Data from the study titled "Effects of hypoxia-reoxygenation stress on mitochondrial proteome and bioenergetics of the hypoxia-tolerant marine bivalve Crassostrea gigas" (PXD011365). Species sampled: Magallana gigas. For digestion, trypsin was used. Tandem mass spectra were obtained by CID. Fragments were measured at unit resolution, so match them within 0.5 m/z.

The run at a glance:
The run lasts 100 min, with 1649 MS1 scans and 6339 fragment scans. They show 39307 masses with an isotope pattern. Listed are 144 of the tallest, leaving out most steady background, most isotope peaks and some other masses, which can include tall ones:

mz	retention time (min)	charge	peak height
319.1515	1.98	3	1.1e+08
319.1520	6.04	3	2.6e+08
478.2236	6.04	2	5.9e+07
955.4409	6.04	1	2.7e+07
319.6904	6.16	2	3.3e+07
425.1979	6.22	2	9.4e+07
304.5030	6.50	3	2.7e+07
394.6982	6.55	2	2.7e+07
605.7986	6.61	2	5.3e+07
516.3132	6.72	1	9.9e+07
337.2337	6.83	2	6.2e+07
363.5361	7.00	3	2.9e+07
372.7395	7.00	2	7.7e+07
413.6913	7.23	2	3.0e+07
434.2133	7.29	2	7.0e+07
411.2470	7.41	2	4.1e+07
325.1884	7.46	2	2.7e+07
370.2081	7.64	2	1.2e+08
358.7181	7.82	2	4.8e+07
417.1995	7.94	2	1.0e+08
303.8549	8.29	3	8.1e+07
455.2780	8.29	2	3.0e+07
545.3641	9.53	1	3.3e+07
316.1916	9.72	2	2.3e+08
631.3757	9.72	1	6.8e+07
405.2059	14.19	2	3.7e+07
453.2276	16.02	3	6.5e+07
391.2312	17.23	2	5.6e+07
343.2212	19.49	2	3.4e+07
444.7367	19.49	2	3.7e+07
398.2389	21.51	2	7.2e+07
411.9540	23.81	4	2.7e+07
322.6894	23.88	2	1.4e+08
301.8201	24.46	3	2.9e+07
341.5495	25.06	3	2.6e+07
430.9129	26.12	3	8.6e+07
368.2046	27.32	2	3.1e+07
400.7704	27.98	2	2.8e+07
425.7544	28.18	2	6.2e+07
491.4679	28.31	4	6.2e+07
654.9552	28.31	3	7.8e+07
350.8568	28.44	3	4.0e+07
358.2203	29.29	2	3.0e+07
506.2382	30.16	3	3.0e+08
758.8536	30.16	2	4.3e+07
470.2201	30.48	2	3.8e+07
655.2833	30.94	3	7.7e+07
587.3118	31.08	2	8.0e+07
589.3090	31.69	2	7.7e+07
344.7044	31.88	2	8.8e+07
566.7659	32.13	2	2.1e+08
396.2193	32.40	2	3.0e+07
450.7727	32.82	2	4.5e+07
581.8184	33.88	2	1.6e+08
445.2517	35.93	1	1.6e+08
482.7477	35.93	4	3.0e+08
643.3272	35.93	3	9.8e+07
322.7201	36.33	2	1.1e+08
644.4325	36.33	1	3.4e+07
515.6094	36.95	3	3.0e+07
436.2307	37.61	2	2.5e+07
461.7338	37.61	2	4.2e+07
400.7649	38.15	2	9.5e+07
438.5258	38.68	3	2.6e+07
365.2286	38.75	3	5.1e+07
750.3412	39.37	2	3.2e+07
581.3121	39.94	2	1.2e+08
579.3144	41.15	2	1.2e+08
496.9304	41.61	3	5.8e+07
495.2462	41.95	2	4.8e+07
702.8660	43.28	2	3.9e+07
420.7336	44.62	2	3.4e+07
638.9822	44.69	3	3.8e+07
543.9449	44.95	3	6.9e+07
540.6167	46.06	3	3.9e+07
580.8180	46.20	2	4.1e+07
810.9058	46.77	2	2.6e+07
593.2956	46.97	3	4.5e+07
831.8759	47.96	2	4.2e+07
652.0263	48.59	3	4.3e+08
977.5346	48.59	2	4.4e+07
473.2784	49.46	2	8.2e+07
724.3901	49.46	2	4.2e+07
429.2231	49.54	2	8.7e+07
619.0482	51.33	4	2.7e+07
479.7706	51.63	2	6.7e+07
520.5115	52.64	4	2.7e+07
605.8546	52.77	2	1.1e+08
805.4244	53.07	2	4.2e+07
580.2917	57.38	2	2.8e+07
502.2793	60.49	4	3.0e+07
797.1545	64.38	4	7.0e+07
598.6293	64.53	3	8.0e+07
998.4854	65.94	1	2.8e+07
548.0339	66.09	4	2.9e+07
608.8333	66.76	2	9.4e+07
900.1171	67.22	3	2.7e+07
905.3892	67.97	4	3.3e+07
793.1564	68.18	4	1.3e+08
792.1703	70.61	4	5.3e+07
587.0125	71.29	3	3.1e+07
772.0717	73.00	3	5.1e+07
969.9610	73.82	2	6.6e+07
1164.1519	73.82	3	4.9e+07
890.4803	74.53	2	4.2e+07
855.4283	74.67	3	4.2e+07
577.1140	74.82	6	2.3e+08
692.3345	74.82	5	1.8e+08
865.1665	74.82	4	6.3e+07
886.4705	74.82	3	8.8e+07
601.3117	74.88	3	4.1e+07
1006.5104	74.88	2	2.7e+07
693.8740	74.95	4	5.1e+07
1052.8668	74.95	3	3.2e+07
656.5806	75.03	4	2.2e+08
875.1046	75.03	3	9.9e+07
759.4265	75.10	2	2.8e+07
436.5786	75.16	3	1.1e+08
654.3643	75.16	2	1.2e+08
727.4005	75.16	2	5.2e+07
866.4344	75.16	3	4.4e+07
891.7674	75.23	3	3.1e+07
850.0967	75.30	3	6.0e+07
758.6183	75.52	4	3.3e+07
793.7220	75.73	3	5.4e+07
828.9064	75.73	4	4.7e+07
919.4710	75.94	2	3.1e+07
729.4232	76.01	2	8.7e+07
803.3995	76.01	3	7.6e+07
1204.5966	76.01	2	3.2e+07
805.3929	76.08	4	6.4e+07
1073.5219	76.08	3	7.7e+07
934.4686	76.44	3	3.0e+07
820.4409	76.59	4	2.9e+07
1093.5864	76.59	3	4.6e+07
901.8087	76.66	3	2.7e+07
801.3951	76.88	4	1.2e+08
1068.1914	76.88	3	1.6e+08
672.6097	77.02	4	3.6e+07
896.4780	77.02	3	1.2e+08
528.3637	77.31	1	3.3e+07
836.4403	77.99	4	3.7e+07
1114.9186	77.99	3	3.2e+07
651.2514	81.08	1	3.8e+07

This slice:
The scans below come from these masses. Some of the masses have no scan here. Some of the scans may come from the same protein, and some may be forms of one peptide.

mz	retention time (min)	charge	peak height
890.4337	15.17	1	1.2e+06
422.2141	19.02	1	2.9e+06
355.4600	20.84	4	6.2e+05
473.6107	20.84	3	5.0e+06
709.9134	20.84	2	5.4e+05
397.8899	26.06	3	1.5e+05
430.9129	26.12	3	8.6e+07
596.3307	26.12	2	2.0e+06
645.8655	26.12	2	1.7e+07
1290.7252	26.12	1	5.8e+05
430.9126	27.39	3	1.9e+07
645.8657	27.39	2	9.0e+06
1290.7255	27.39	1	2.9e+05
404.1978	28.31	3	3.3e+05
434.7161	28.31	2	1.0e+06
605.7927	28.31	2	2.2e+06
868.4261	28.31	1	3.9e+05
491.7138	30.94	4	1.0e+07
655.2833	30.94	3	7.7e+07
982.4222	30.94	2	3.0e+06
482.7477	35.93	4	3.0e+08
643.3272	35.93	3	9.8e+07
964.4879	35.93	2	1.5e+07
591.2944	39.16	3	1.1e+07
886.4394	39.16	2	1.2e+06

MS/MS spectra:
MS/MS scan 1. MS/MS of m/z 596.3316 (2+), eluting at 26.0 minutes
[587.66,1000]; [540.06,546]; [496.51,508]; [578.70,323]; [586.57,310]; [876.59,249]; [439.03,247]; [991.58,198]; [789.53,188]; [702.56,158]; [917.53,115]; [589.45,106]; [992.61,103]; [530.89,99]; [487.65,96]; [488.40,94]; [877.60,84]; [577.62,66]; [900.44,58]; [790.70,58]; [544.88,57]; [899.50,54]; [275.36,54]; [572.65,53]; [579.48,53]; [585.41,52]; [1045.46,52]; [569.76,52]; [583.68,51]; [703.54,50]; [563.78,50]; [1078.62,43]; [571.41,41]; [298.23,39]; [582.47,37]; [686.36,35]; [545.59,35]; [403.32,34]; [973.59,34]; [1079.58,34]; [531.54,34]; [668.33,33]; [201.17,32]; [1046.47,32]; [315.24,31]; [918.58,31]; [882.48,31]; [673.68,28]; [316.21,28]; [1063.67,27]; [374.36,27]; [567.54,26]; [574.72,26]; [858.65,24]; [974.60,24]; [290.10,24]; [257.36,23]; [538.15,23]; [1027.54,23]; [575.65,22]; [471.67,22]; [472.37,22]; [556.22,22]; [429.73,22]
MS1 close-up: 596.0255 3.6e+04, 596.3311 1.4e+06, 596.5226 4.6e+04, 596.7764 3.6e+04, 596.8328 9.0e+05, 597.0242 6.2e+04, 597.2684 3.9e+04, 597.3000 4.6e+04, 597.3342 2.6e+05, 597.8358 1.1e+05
Identified fragments:
275.36	y2 +KK
374.36	y3 +V
488.40	y4 +N
589.45	y5 +T
702.56	y6 +L
789.53	y7 +S
876.59	y8 +S
439.03	y8^2+
991.58	y9 +D
496.51	y9^2+
1078.62	y10 +S
540.06	y10^2+
201.17	b2 +LS
316.21	b3 +D
403.32	b4 +S
917.53	b9
257.36	y2-18
571.41	y5-18
858.65	y8-18
973.59	y9-18
530.89	y10-18^2+
298.23	b3-18
472.37	b5-18
585.41	b6-18
686.36	b7-18
899.50	b9-18
900.44	b9-17
1027.54	b10-18
587.66	p-18^2+
703.54	y6 iso1
790.70	y7 iso1
877.60	y8 iso1
918.58	b9 iso1
992.61	y9 iso1
1079.58	y10 iso1
Sequence: LSDSSLTNVKK, probability 0.99

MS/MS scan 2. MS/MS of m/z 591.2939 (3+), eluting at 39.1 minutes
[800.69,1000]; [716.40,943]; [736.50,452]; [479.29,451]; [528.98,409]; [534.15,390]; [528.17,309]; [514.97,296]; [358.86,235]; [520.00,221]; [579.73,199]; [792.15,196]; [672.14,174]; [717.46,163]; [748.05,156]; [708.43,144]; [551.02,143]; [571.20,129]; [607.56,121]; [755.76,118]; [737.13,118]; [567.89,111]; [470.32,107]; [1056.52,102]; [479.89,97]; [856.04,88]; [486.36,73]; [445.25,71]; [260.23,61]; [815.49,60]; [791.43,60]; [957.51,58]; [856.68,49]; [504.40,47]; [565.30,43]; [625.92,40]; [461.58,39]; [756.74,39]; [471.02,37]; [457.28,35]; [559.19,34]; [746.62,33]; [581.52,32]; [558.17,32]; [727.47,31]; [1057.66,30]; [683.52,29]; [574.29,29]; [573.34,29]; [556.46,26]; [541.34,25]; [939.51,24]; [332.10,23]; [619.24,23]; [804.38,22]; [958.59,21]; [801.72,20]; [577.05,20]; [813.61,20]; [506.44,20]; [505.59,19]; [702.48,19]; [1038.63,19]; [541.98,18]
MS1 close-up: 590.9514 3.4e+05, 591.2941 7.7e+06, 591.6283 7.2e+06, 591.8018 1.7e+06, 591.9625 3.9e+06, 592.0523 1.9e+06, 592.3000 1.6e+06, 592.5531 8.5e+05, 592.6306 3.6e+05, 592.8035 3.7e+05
Identified fragments:
260.23	y2 +LK
504.40	y4 +DE
619.24	y5 +D
716.40	y6 +P
358.86	y6^2+
815.49	y7 +V
551.02	y9^2+ +ER
607.56	y10^2+ +I
736.50	y12^2+ +EE
800.69	y13^2+ +Q
534.15	y13^3+
567.89	y14^3+ +T
559.19	b5
957.51	b8 +IER
479.29	b8^2+
1056.52	b9 +V
528.98	b9^2+
939.51	b8-18
470.32	b8-18^2+
520.00	b9-18^2+
748.05	b13-18^2+
672.14	y11^2+ or b6
505.59	y4 iso1
717.46	y6 iso1
958.59	b8 iso1
1057.66	b9 iso1
Sequence: ATQEEIERVPDDELK, probability 0.99

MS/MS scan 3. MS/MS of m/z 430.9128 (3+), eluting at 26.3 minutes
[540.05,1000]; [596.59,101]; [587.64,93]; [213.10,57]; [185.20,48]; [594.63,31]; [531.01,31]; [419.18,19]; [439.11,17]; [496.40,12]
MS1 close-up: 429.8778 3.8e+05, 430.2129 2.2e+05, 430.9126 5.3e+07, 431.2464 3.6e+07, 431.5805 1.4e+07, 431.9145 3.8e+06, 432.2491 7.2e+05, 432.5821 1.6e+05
Identified fragments:
540.05	y10^2+
596.59	y11^2+ +L
213.10	b2 +VL
531.01	y10-18^2+
185.20	a2
587.64	y11-18^2+ or y11-17^2+
Sequence: VLSDSSLTNVKK, probability 0.90

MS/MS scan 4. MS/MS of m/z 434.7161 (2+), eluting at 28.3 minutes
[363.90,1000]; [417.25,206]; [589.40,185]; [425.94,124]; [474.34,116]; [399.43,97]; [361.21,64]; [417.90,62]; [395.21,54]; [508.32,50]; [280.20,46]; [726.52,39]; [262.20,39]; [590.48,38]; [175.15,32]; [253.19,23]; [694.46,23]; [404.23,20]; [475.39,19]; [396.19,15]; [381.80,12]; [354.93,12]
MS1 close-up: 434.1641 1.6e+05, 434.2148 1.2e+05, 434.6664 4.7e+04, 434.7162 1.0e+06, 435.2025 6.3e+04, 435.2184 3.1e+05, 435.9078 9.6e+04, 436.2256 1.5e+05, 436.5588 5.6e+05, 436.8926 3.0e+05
Identified fragments:
175.15	y1 +R
361.21	y3 +GE
474.34	y4 +I
589.40	y5 +D
726.52	y6 +H
363.90	y6^2+
399.43	y7^2+ +A
280.20	b3 +AAH
395.21	b4 +D
508.32	b5 +I
694.46	b7 +GE
262.20	b3-18
425.94	p-18^2+
396.19	b4 iso1
475.39	y4 iso1
590.48	y5 iso1
Sequence: AAHDIGER, probability 0.99

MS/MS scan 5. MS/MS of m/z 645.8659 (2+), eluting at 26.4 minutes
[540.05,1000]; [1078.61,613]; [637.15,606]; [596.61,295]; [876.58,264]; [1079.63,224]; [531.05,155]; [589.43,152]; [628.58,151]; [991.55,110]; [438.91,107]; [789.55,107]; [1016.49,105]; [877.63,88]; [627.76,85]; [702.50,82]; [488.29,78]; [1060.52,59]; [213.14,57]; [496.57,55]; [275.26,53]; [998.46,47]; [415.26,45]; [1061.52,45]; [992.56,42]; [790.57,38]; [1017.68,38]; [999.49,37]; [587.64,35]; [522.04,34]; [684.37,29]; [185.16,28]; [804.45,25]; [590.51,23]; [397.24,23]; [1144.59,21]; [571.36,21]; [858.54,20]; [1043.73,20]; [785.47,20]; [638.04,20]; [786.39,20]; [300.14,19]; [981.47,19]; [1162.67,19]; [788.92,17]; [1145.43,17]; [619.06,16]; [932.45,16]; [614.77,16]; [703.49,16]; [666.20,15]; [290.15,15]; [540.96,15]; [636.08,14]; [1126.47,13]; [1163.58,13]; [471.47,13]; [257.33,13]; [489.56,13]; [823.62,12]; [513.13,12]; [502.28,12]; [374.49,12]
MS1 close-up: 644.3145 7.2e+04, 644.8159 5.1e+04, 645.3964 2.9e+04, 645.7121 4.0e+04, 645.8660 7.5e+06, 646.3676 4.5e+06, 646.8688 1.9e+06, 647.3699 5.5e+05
Same neutral mass as scan 3, at another charge and at about the same time. Shared peaks include that scan's b2, y10^2+ and y11^2+.
Identified fragments:
275.26	y2 +KK
488.29	y4 +NV
589.43	y5 +T
702.50	y6 +L
789.55	y7 +S
876.58	y8 +S
438.91	y8^2+
991.55	y9 +D
1078.61	y10 +S
540.05	y10^2+
596.61	y11^2+ +L
213.14	b2 +VL
415.26	b4 +SD
1016.49	b10
1144.59	b11 +K
858.54	y8-18
1060.52	y10-18
531.05	y10-18^2+
397.24	b4-18
684.37	b7-18
998.46	b10-18
185.16	a2
637.15	p-18^2+
590.51	y5 iso1
703.49	y6 iso1
790.57	y7 iso1
877.63	y8 iso1
992.56	y9 iso1
1017.68	b10 iso1
1079.63	y10 iso1
1145.43	b11 iso1
Sequence: VLSDSSLTNVKK, probability 0.99

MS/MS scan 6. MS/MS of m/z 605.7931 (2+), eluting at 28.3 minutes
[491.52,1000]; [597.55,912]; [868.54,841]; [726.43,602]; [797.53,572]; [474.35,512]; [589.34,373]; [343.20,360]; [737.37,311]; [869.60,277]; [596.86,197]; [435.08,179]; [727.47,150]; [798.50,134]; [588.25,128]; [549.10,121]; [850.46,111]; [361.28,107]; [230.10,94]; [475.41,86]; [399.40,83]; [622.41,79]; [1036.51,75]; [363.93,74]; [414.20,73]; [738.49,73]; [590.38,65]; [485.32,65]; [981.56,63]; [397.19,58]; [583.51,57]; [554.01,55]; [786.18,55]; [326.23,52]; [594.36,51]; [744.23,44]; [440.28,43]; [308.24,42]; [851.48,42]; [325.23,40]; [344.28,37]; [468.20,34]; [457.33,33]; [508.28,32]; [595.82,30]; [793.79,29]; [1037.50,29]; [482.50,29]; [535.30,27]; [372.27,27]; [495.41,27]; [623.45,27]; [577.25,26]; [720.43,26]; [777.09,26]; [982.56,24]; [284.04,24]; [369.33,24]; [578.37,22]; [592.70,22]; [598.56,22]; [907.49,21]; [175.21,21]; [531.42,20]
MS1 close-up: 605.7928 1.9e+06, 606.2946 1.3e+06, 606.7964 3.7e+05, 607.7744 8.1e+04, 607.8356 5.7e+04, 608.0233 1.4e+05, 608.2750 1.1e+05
Compared with scan 4, the neutral mass is about 342.15 Da heavier. The two peak together, so the shorter may have broken off the longer in the ion source. Shared peaks include that scan's y1, y3, y4, y5, y6 and y7^2+. Shifted by that mass: that scan's b3 to 622.41 (b6 here), b4 to 737.37 (b7 here), b5 to 850.46 (b8 here), b7 to 1036.51 (b10 here).
Identified fragments:
175.21	y1 +R
361.28	y3 +GE
474.35	y4 +I
589.34	y5 +D
726.43	y6 +H
797.53	y7 +A
399.40	y7^2+
868.54	y8 +A
435.08	y8^2+
981.56	y9 +I
491.52	y9^2+
549.10	y10^2+ +D
230.10	b2 +ND
343.20	b3 +I
414.20	b4 +A
485.32	b5 +A
622.41	b6 +H
737.37	b7 +D
850.46	b8 +I
907.49	b9 +G
1036.51	b10 +E
325.23	b3-18
326.23	b3-17
397.19	b4-17
468.20	b5-17
720.43	b7-17
594.36	a6
596.86	p-18^2+
475.41	y4 iso1
590.38	y5 iso1
623.45	b6 iso1
727.47	y6 iso1
738.49	b7 iso1
798.50	y7 iso1
869.60	y8 iso1
982.56	y9 iso1
1037.50	b10 iso1
Sequence: NDIAAHDIGER, probability 0.99

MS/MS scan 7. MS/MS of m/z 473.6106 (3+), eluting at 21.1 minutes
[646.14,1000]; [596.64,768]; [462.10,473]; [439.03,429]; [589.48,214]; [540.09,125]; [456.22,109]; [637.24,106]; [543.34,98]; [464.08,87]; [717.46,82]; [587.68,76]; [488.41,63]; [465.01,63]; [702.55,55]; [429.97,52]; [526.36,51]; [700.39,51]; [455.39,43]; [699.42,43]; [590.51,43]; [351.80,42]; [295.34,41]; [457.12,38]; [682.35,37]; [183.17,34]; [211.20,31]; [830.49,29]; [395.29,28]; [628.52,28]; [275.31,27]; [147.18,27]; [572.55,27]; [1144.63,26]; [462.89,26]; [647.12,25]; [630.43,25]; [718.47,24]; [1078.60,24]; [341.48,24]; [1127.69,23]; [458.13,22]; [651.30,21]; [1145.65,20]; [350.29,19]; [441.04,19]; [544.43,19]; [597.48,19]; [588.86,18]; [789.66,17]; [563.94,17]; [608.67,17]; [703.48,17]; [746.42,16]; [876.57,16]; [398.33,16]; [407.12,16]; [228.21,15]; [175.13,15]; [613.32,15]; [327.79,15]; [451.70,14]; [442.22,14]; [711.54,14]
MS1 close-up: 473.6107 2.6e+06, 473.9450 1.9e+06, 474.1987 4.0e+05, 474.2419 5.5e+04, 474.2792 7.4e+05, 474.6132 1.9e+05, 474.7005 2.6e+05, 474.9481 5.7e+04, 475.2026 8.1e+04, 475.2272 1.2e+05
Against scan 5, this peptide measures about 128.09 Da heavier. The peaks in common include scan 5's y4, y5, y6, y8, y8^2+, y10, y10^2+ and y11^2+. Shifted by that mass: scan 5's b4 to 543.34 (b5 here), b10 to 1144.63 (b11 here).
Identified fragments:
147.18	y1 +K
275.31	y2 +K
488.41	y4 +NV
589.48	y5 +T
295.34	y5^2+
702.55	y6 +L
351.80	y6^2+
395.29	y7^2+ +S
876.57	y8 +S
439.03	y8^2+
1078.60	y10 +SD
540.09	y10^2+
596.64	y11^2+ +L
646.14	y12^2+ +V
228.21	b2 +KV
543.34	b5 +LSD
630.43	b6 +S
717.46	b7 +S
830.49	b8 +L
1144.63	b11 +TNV
429.97	y8-18^2+
211.20	b2-17
526.36	b5-17
699.42	b7-18
700.39	b7-17
1127.69	b11-17
637.24	b12^2+ or y12-18^2+
544.43	b5 iso1
590.51	y5 iso1
703.48	y6 iso1
718.47	b7 iso1
1145.65	b11 iso1
Sequence: KVLSDSSLTNVKK, probability 0.99

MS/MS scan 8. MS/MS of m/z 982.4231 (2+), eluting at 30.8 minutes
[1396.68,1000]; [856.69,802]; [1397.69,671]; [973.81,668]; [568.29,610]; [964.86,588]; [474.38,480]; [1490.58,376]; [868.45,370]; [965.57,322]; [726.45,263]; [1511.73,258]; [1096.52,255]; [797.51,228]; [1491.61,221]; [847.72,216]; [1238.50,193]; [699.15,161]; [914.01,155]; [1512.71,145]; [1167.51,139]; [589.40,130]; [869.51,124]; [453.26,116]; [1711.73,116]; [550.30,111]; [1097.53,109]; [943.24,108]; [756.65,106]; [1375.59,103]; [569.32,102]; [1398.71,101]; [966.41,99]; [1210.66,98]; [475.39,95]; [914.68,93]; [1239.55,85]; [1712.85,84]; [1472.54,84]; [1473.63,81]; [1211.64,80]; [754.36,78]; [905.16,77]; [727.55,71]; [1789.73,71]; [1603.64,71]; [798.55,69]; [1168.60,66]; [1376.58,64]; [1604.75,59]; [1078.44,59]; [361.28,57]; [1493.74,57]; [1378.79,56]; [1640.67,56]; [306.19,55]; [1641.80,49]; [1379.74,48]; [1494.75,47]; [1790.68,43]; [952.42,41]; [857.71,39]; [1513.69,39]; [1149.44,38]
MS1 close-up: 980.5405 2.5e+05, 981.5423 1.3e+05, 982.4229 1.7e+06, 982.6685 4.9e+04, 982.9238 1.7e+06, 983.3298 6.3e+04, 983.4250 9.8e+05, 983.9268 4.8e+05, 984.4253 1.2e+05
Compared with scan 6, this peptide measures about 753.26 Da heavier. The peaks in common include scan 6's y3, y4, y5, y6, y7 and y8. Moved by the same mass: that scan's b4 to 1167.51 (b11 here), b5 to 1238.50 (b12 here), b6 to 1375.59 (b13 here), b7 to 1490.58 (b14 here), b8 to 1603.64 (b15 here).
Identified fragments:
361.28	y3 +GER
474.38	y4 +I
589.40	y5 +D
726.45	y6 +H
797.51	y7 +A
868.45	y8 +A
1210.66	y11 +NDI
1396.68	y13 +GE
699.15	y13^2+
1511.73	y14 +N[Deamidated]
756.65	y14^2+
1640.67	y15 +E
1711.73	y16 +A
856.69	y16^2+
914.01	y17^2+ +D
453.26	b4
568.29	b5 +N[Deamidated]
754.36	b7 +GE
1167.51	b11
1238.50	b12 +A
1375.59	b13 +H
1490.58	b14 +D
1603.64	b15 +I
1789.73	b17 +GE
1378.79	y13-18
1493.74	y14-18
905.16	y17-18^2+
306.19	b3-18
550.30	b5-18
1078.44	b10-18
1149.44	b11-18
1472.54	b14-18
1096.52	b10 or y10
973.81	p-18^2+
475.39	y4 iso1
569.32	b5 iso1
727.55	y6 iso1
798.55	y7 iso1
869.51	y8 iso1
1168.60	b11 iso1
1211.64	y11 iso1
1239.55	b12 iso1
1376.58	b13 iso1
1397.69	y13 iso1
1491.61	b14 iso1
1512.71	y14 iso1
1604.75	b15 iso1
1641.80	y15 iso1
1712.85	y16 iso1
1790.68	b17 iso1
Sequence: HDAEN[Deamidated]GENDIAAHDIGER, probability 0.99

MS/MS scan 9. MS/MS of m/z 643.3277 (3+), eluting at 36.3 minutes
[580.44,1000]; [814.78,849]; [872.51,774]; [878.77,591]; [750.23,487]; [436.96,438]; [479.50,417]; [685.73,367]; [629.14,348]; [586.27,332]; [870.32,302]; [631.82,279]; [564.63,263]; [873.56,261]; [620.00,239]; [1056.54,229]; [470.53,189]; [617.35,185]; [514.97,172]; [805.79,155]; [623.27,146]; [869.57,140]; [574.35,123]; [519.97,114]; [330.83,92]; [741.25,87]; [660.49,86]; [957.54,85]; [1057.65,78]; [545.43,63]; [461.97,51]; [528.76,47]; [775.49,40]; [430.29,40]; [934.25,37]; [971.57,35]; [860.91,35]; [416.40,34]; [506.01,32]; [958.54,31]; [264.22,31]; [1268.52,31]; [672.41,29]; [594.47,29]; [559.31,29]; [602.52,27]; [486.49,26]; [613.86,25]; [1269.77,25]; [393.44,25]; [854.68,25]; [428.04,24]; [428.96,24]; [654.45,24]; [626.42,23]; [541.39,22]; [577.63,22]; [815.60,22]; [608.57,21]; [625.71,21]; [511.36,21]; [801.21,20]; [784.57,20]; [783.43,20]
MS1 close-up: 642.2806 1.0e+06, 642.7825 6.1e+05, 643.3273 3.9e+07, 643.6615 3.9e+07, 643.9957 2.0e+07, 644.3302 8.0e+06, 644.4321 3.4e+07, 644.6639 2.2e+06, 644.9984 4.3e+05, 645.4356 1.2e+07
Compared with scan 2, this peptide measures about 156.10 Da heavier. The peaks in common include that scan's b5, b8, b8^2+, b9 and b9^2+. Moved by the same mass, divided by the ion's charge: scan 2's y2 to 416.40 (y3 here), y4 to 660.49 (y5 here), y5 to 775.49 (y6 here), y6 to 872.51 (y7 here), y6^2+ to 436.96 (y7^2+ here).
Identified fragments:
416.40	y3 +LKR
545.43	y4 +E
660.49	y5 +D
330.83	y5^2+
775.49	y6 +D
872.51	y7 +P
436.96	y7^2+
971.57	y8 +V
486.49	y8^2+
564.63	y9^2+ +R
629.14	y10^2+ +E
685.73	y11^2+ +I
750.23	y12^2+ +E
814.78	y13^2+ +E
878.77	y14^2+ +Q
586.27	y14^3+
430.29	b4
559.31	b5 +E
672.41	b6 +I
801.21	b7 +E
957.54	b8 +R
479.50	b8^2+
1056.54	b9 +V
528.76	b9^2+
1268.52	b11 +PD
869.57	y14-18^2+
654.45	b6-18
783.43	b7-18
519.97	b9-18^2+
620.00	y15^3+ or y10-18^2+
741.25	y12-18^2+ or y12-17^2+
805.79	y13-18^2+ or y13-17^2+
873.56	y7 iso1
958.54	b8 iso1
1057.65	b9 iso1
Sequence: ATQEEIERVPDDELKR, probability 0.99

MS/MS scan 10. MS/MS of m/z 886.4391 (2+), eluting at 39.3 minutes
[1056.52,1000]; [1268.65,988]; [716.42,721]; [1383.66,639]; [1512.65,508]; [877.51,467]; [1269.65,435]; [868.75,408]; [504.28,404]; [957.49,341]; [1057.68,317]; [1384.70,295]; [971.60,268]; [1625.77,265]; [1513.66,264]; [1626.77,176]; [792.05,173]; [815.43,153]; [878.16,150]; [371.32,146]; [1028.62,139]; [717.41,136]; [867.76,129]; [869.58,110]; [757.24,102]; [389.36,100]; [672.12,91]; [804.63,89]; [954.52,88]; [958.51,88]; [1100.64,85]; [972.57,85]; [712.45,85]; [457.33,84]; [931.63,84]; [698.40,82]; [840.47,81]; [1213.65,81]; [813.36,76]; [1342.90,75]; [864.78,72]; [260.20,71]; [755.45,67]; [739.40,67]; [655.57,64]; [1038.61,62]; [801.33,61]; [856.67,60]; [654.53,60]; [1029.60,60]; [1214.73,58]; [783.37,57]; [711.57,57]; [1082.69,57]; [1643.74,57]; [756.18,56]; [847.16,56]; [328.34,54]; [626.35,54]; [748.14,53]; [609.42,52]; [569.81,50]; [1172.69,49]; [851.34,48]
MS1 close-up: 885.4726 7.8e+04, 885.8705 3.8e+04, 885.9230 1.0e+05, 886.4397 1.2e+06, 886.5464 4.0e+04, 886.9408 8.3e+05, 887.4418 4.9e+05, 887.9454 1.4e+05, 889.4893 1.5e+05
The same neutral mass as scan 2, at another charge and at about the same time. Recurring here: that scan's b8, b9, y2, y4, y6 and y7.
Identified fragments:
260.20	y2 +LK
389.36	y3 +E
504.28	y4 +D
716.42	y6 +PD
815.43	y7 +V
971.60	y8 +R
1100.64	y9 +E
1213.65	y10 +I
672.12	y11^2+ +E
801.33	b7
957.49	b8 +R
1056.52	b9 +V
1268.65	b11 +PD
1383.66	b12 +D
1512.65	b13 +E
1625.77	b14 +L
813.36	b14^2+
371.32	y3-18
698.40	y6-18
954.52	y8-17
1082.69	y9-18
783.37	b7-18
1038.61	b9-18
877.51	p-18^2+
717.41	y6 iso1
958.51	b8 iso1
972.57	y8 iso1
1057.68	b9 iso1
1214.73	y10 iso1
1269.65	b11 iso1
1384.70	b12 iso1
1513.66	b13 iso1
1626.77	b14 iso1
Sequence: ATQEEIERVPDDELK, probability 0.99

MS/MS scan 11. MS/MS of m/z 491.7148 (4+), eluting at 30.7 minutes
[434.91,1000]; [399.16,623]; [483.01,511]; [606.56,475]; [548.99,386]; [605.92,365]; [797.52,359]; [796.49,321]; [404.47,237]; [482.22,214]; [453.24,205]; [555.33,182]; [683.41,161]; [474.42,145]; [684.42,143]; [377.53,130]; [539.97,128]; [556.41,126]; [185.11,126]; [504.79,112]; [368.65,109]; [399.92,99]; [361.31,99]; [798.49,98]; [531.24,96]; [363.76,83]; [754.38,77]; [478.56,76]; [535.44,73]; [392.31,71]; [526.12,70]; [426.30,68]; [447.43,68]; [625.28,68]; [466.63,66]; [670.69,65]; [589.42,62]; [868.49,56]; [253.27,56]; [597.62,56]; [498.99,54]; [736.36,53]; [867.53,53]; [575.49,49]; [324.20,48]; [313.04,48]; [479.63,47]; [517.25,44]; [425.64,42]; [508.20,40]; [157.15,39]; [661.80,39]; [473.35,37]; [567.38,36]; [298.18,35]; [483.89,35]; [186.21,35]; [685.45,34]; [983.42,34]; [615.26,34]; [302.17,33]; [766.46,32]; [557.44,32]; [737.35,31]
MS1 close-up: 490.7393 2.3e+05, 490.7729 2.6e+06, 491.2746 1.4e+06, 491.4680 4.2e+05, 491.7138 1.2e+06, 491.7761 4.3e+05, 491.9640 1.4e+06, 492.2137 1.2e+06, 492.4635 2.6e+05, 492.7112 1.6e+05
Same neutral mass as scan 8, at another charge and at about the same time. Shared peaks include that scan's b4, b7, y3, y4, y5 and y7.
Identified fragments:
361.31	y3 +GER
474.42	y4 +I
589.42	y5 +D
363.76	y6^2+ +H
797.52	y7 +A
399.16	y7^2+
605.92	y11^2+
404.47	y11^3+
670.69	y12^2+ +E
504.79	y14^3+ +N[Deamidated]G
253.27	b2 +HD
324.20	b3 +A
453.24	b4 +E
625.28	b6 +N[Deamidated]G
754.38	b7 +E
983.42	b9 +ND
736.36	b7-18
434.91	b8^2+ or y8^2+
539.97	b10-18^2+ or y10-18^2+
548.99	y10^2+ or b10^2+
798.49	y7 iso1
Sequence: HDAEN[Deamidated]GENDIAAHDIGER, probability 0.90

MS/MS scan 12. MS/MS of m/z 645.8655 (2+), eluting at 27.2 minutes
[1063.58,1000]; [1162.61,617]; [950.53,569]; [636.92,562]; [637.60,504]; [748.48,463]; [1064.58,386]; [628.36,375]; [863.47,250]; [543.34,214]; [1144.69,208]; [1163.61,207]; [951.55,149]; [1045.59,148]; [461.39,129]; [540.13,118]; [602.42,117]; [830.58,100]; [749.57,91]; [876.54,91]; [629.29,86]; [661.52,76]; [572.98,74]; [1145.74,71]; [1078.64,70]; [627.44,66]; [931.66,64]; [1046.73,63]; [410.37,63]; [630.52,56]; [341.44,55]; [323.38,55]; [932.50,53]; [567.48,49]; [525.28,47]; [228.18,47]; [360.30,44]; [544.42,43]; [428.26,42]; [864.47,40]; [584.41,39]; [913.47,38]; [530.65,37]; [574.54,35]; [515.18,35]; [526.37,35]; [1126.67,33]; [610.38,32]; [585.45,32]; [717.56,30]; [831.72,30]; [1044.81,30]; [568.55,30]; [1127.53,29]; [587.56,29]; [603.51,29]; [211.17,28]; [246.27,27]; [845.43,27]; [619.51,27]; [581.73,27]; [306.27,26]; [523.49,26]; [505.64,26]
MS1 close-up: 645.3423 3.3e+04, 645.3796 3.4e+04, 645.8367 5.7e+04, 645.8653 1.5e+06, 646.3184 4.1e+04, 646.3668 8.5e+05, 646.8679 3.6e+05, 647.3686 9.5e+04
Compared with scan 7, this peptide measures about 128.09 Da lighter. Shared peaks include scan 7's b5, b7, b8 and b11. Shifted by that mass: that scan's y4 to 360.30 (y3 here), y5 to 461.39 (y4 here), y6 to 574.54 (y5 here), y8 to 748.48 (y7 here), y10 to 950.53 (y9 here).
Identified fragments:
246.27	y2 +VK
360.30	y3 +N
461.39	y4 +T
574.54	y5 +L
661.52	y6 +S
748.48	y7 +S
863.47	y8 +D
950.53	y9 +S
1063.58	y10 +L
1162.61	y11 +V
341.44	b3 +KVL
428.26	b4 +S
543.34	b5 +D
717.56	b7 +SS
830.58	b8 +L
931.66	b9 +T
1045.59	b10 +N
1144.69	b11 +V
845.43	y8-18
211.17	b2-17
323.38	b3-18
410.37	b4-18
525.28	b5-18
913.47	b9-18
1126.67	b11-18
602.42	a6
636.92	p-18^2+
544.42	b5 iso1
749.57	y7 iso1
831.72	b8 iso1
864.47	y8 iso1
951.55	y9 iso1
1046.73	b10 iso1
1064.58	y10 iso1
1127.53	b11-18 iso1
1163.61	y11 iso1
Sequence: KVLSDSSLTNVK, probability 0.99

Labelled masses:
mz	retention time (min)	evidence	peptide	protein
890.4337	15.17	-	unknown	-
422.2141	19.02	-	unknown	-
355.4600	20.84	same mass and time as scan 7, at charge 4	KVLSDSSLTNVKK	Uncharacterized protein (A0A8W8M9W7)
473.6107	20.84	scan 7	KVLSDSSLTNVKK	Uncharacterized protein (A0A8W8M9W7)
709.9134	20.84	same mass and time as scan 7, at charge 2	KVLSDSSLTNVKK	Uncharacterized protein (A0A8W8M9W7)
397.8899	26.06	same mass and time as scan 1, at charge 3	LSDSSLTNVKK	Uncharacterized protein (A0A8W8M9W7)
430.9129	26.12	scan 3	VLSDSSLTNVKK	Uncharacterized protein (A0A8W8M9W7)
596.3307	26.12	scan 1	LSDSSLTNVKK	Uncharacterized protein (A0A8W8M9W7)
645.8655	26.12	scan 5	VLSDSSLTNVKK	Uncharacterized protein (A0A8W8M9W7)
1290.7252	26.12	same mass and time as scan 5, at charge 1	VLSDSSLTNVKK	Uncharacterized protein (A0A8W8M9W7)
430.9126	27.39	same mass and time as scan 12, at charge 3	KVLSDSSLTNVK	Uncharacterized protein (A0A8W8M9W7)
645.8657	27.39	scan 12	KVLSDSSLTNVK	Uncharacterized protein (A0A8W8M9W7)
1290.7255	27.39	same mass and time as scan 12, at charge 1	KVLSDSSLTNVK	Uncharacterized protein (A0A8W8M9W7)
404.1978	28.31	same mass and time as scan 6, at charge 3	NDIAAHDIGER	Uncharacterized protein (A0A8W8M9W7)
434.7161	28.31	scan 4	AAHDIGER	Uncharacterized protein (A0A8W8M9W7)
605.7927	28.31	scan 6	NDIAAHDIGER	Uncharacterized protein (A0A8W8M9W7)
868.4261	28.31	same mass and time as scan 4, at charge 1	AAHDIGER	Uncharacterized protein (A0A8W8M9W7)
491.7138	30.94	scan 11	HDAEN[Deamidated]GENDIAAHDIGER	Uncharacterized protein (A0A8W8M9W7)
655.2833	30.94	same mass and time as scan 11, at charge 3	HDAEN[Deamidated]GENDIAAHDIGER	Uncharacterized protein (A0A8W8M9W7)
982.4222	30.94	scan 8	HDAEN[Deamidated]GENDIAAHDIGER	Uncharacterized protein (A0A8W8M9W7)
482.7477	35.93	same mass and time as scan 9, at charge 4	ATQEEIERVPDDELKR	Uncharacterized protein (A0A8W8M9W7)
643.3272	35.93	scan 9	ATQEEIERVPDDELKR	Uncharacterized protein (A0A8W8M9W7)
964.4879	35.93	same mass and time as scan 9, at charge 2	ATQEEIERVPDDELKR	Uncharacterized protein (A0A8W8M9W7)
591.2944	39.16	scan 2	ATQEEIERVPDDELK	Uncharacterized protein (A0A8W8M9W7)
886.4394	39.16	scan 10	ATQEEIERVPDDELK	Uncharacterized protein (A0A8W8M9W7)

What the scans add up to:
- Scans 1, 2, 3, 4, 5, 6, 7, 8, 9, 10, 11 and 12: 9 peptides of Uncharacterized protein (A0A8W8M9W7, Magallana gigas). These scans cover residues 93-110, 143-155 and 198-213 of its 388 residues.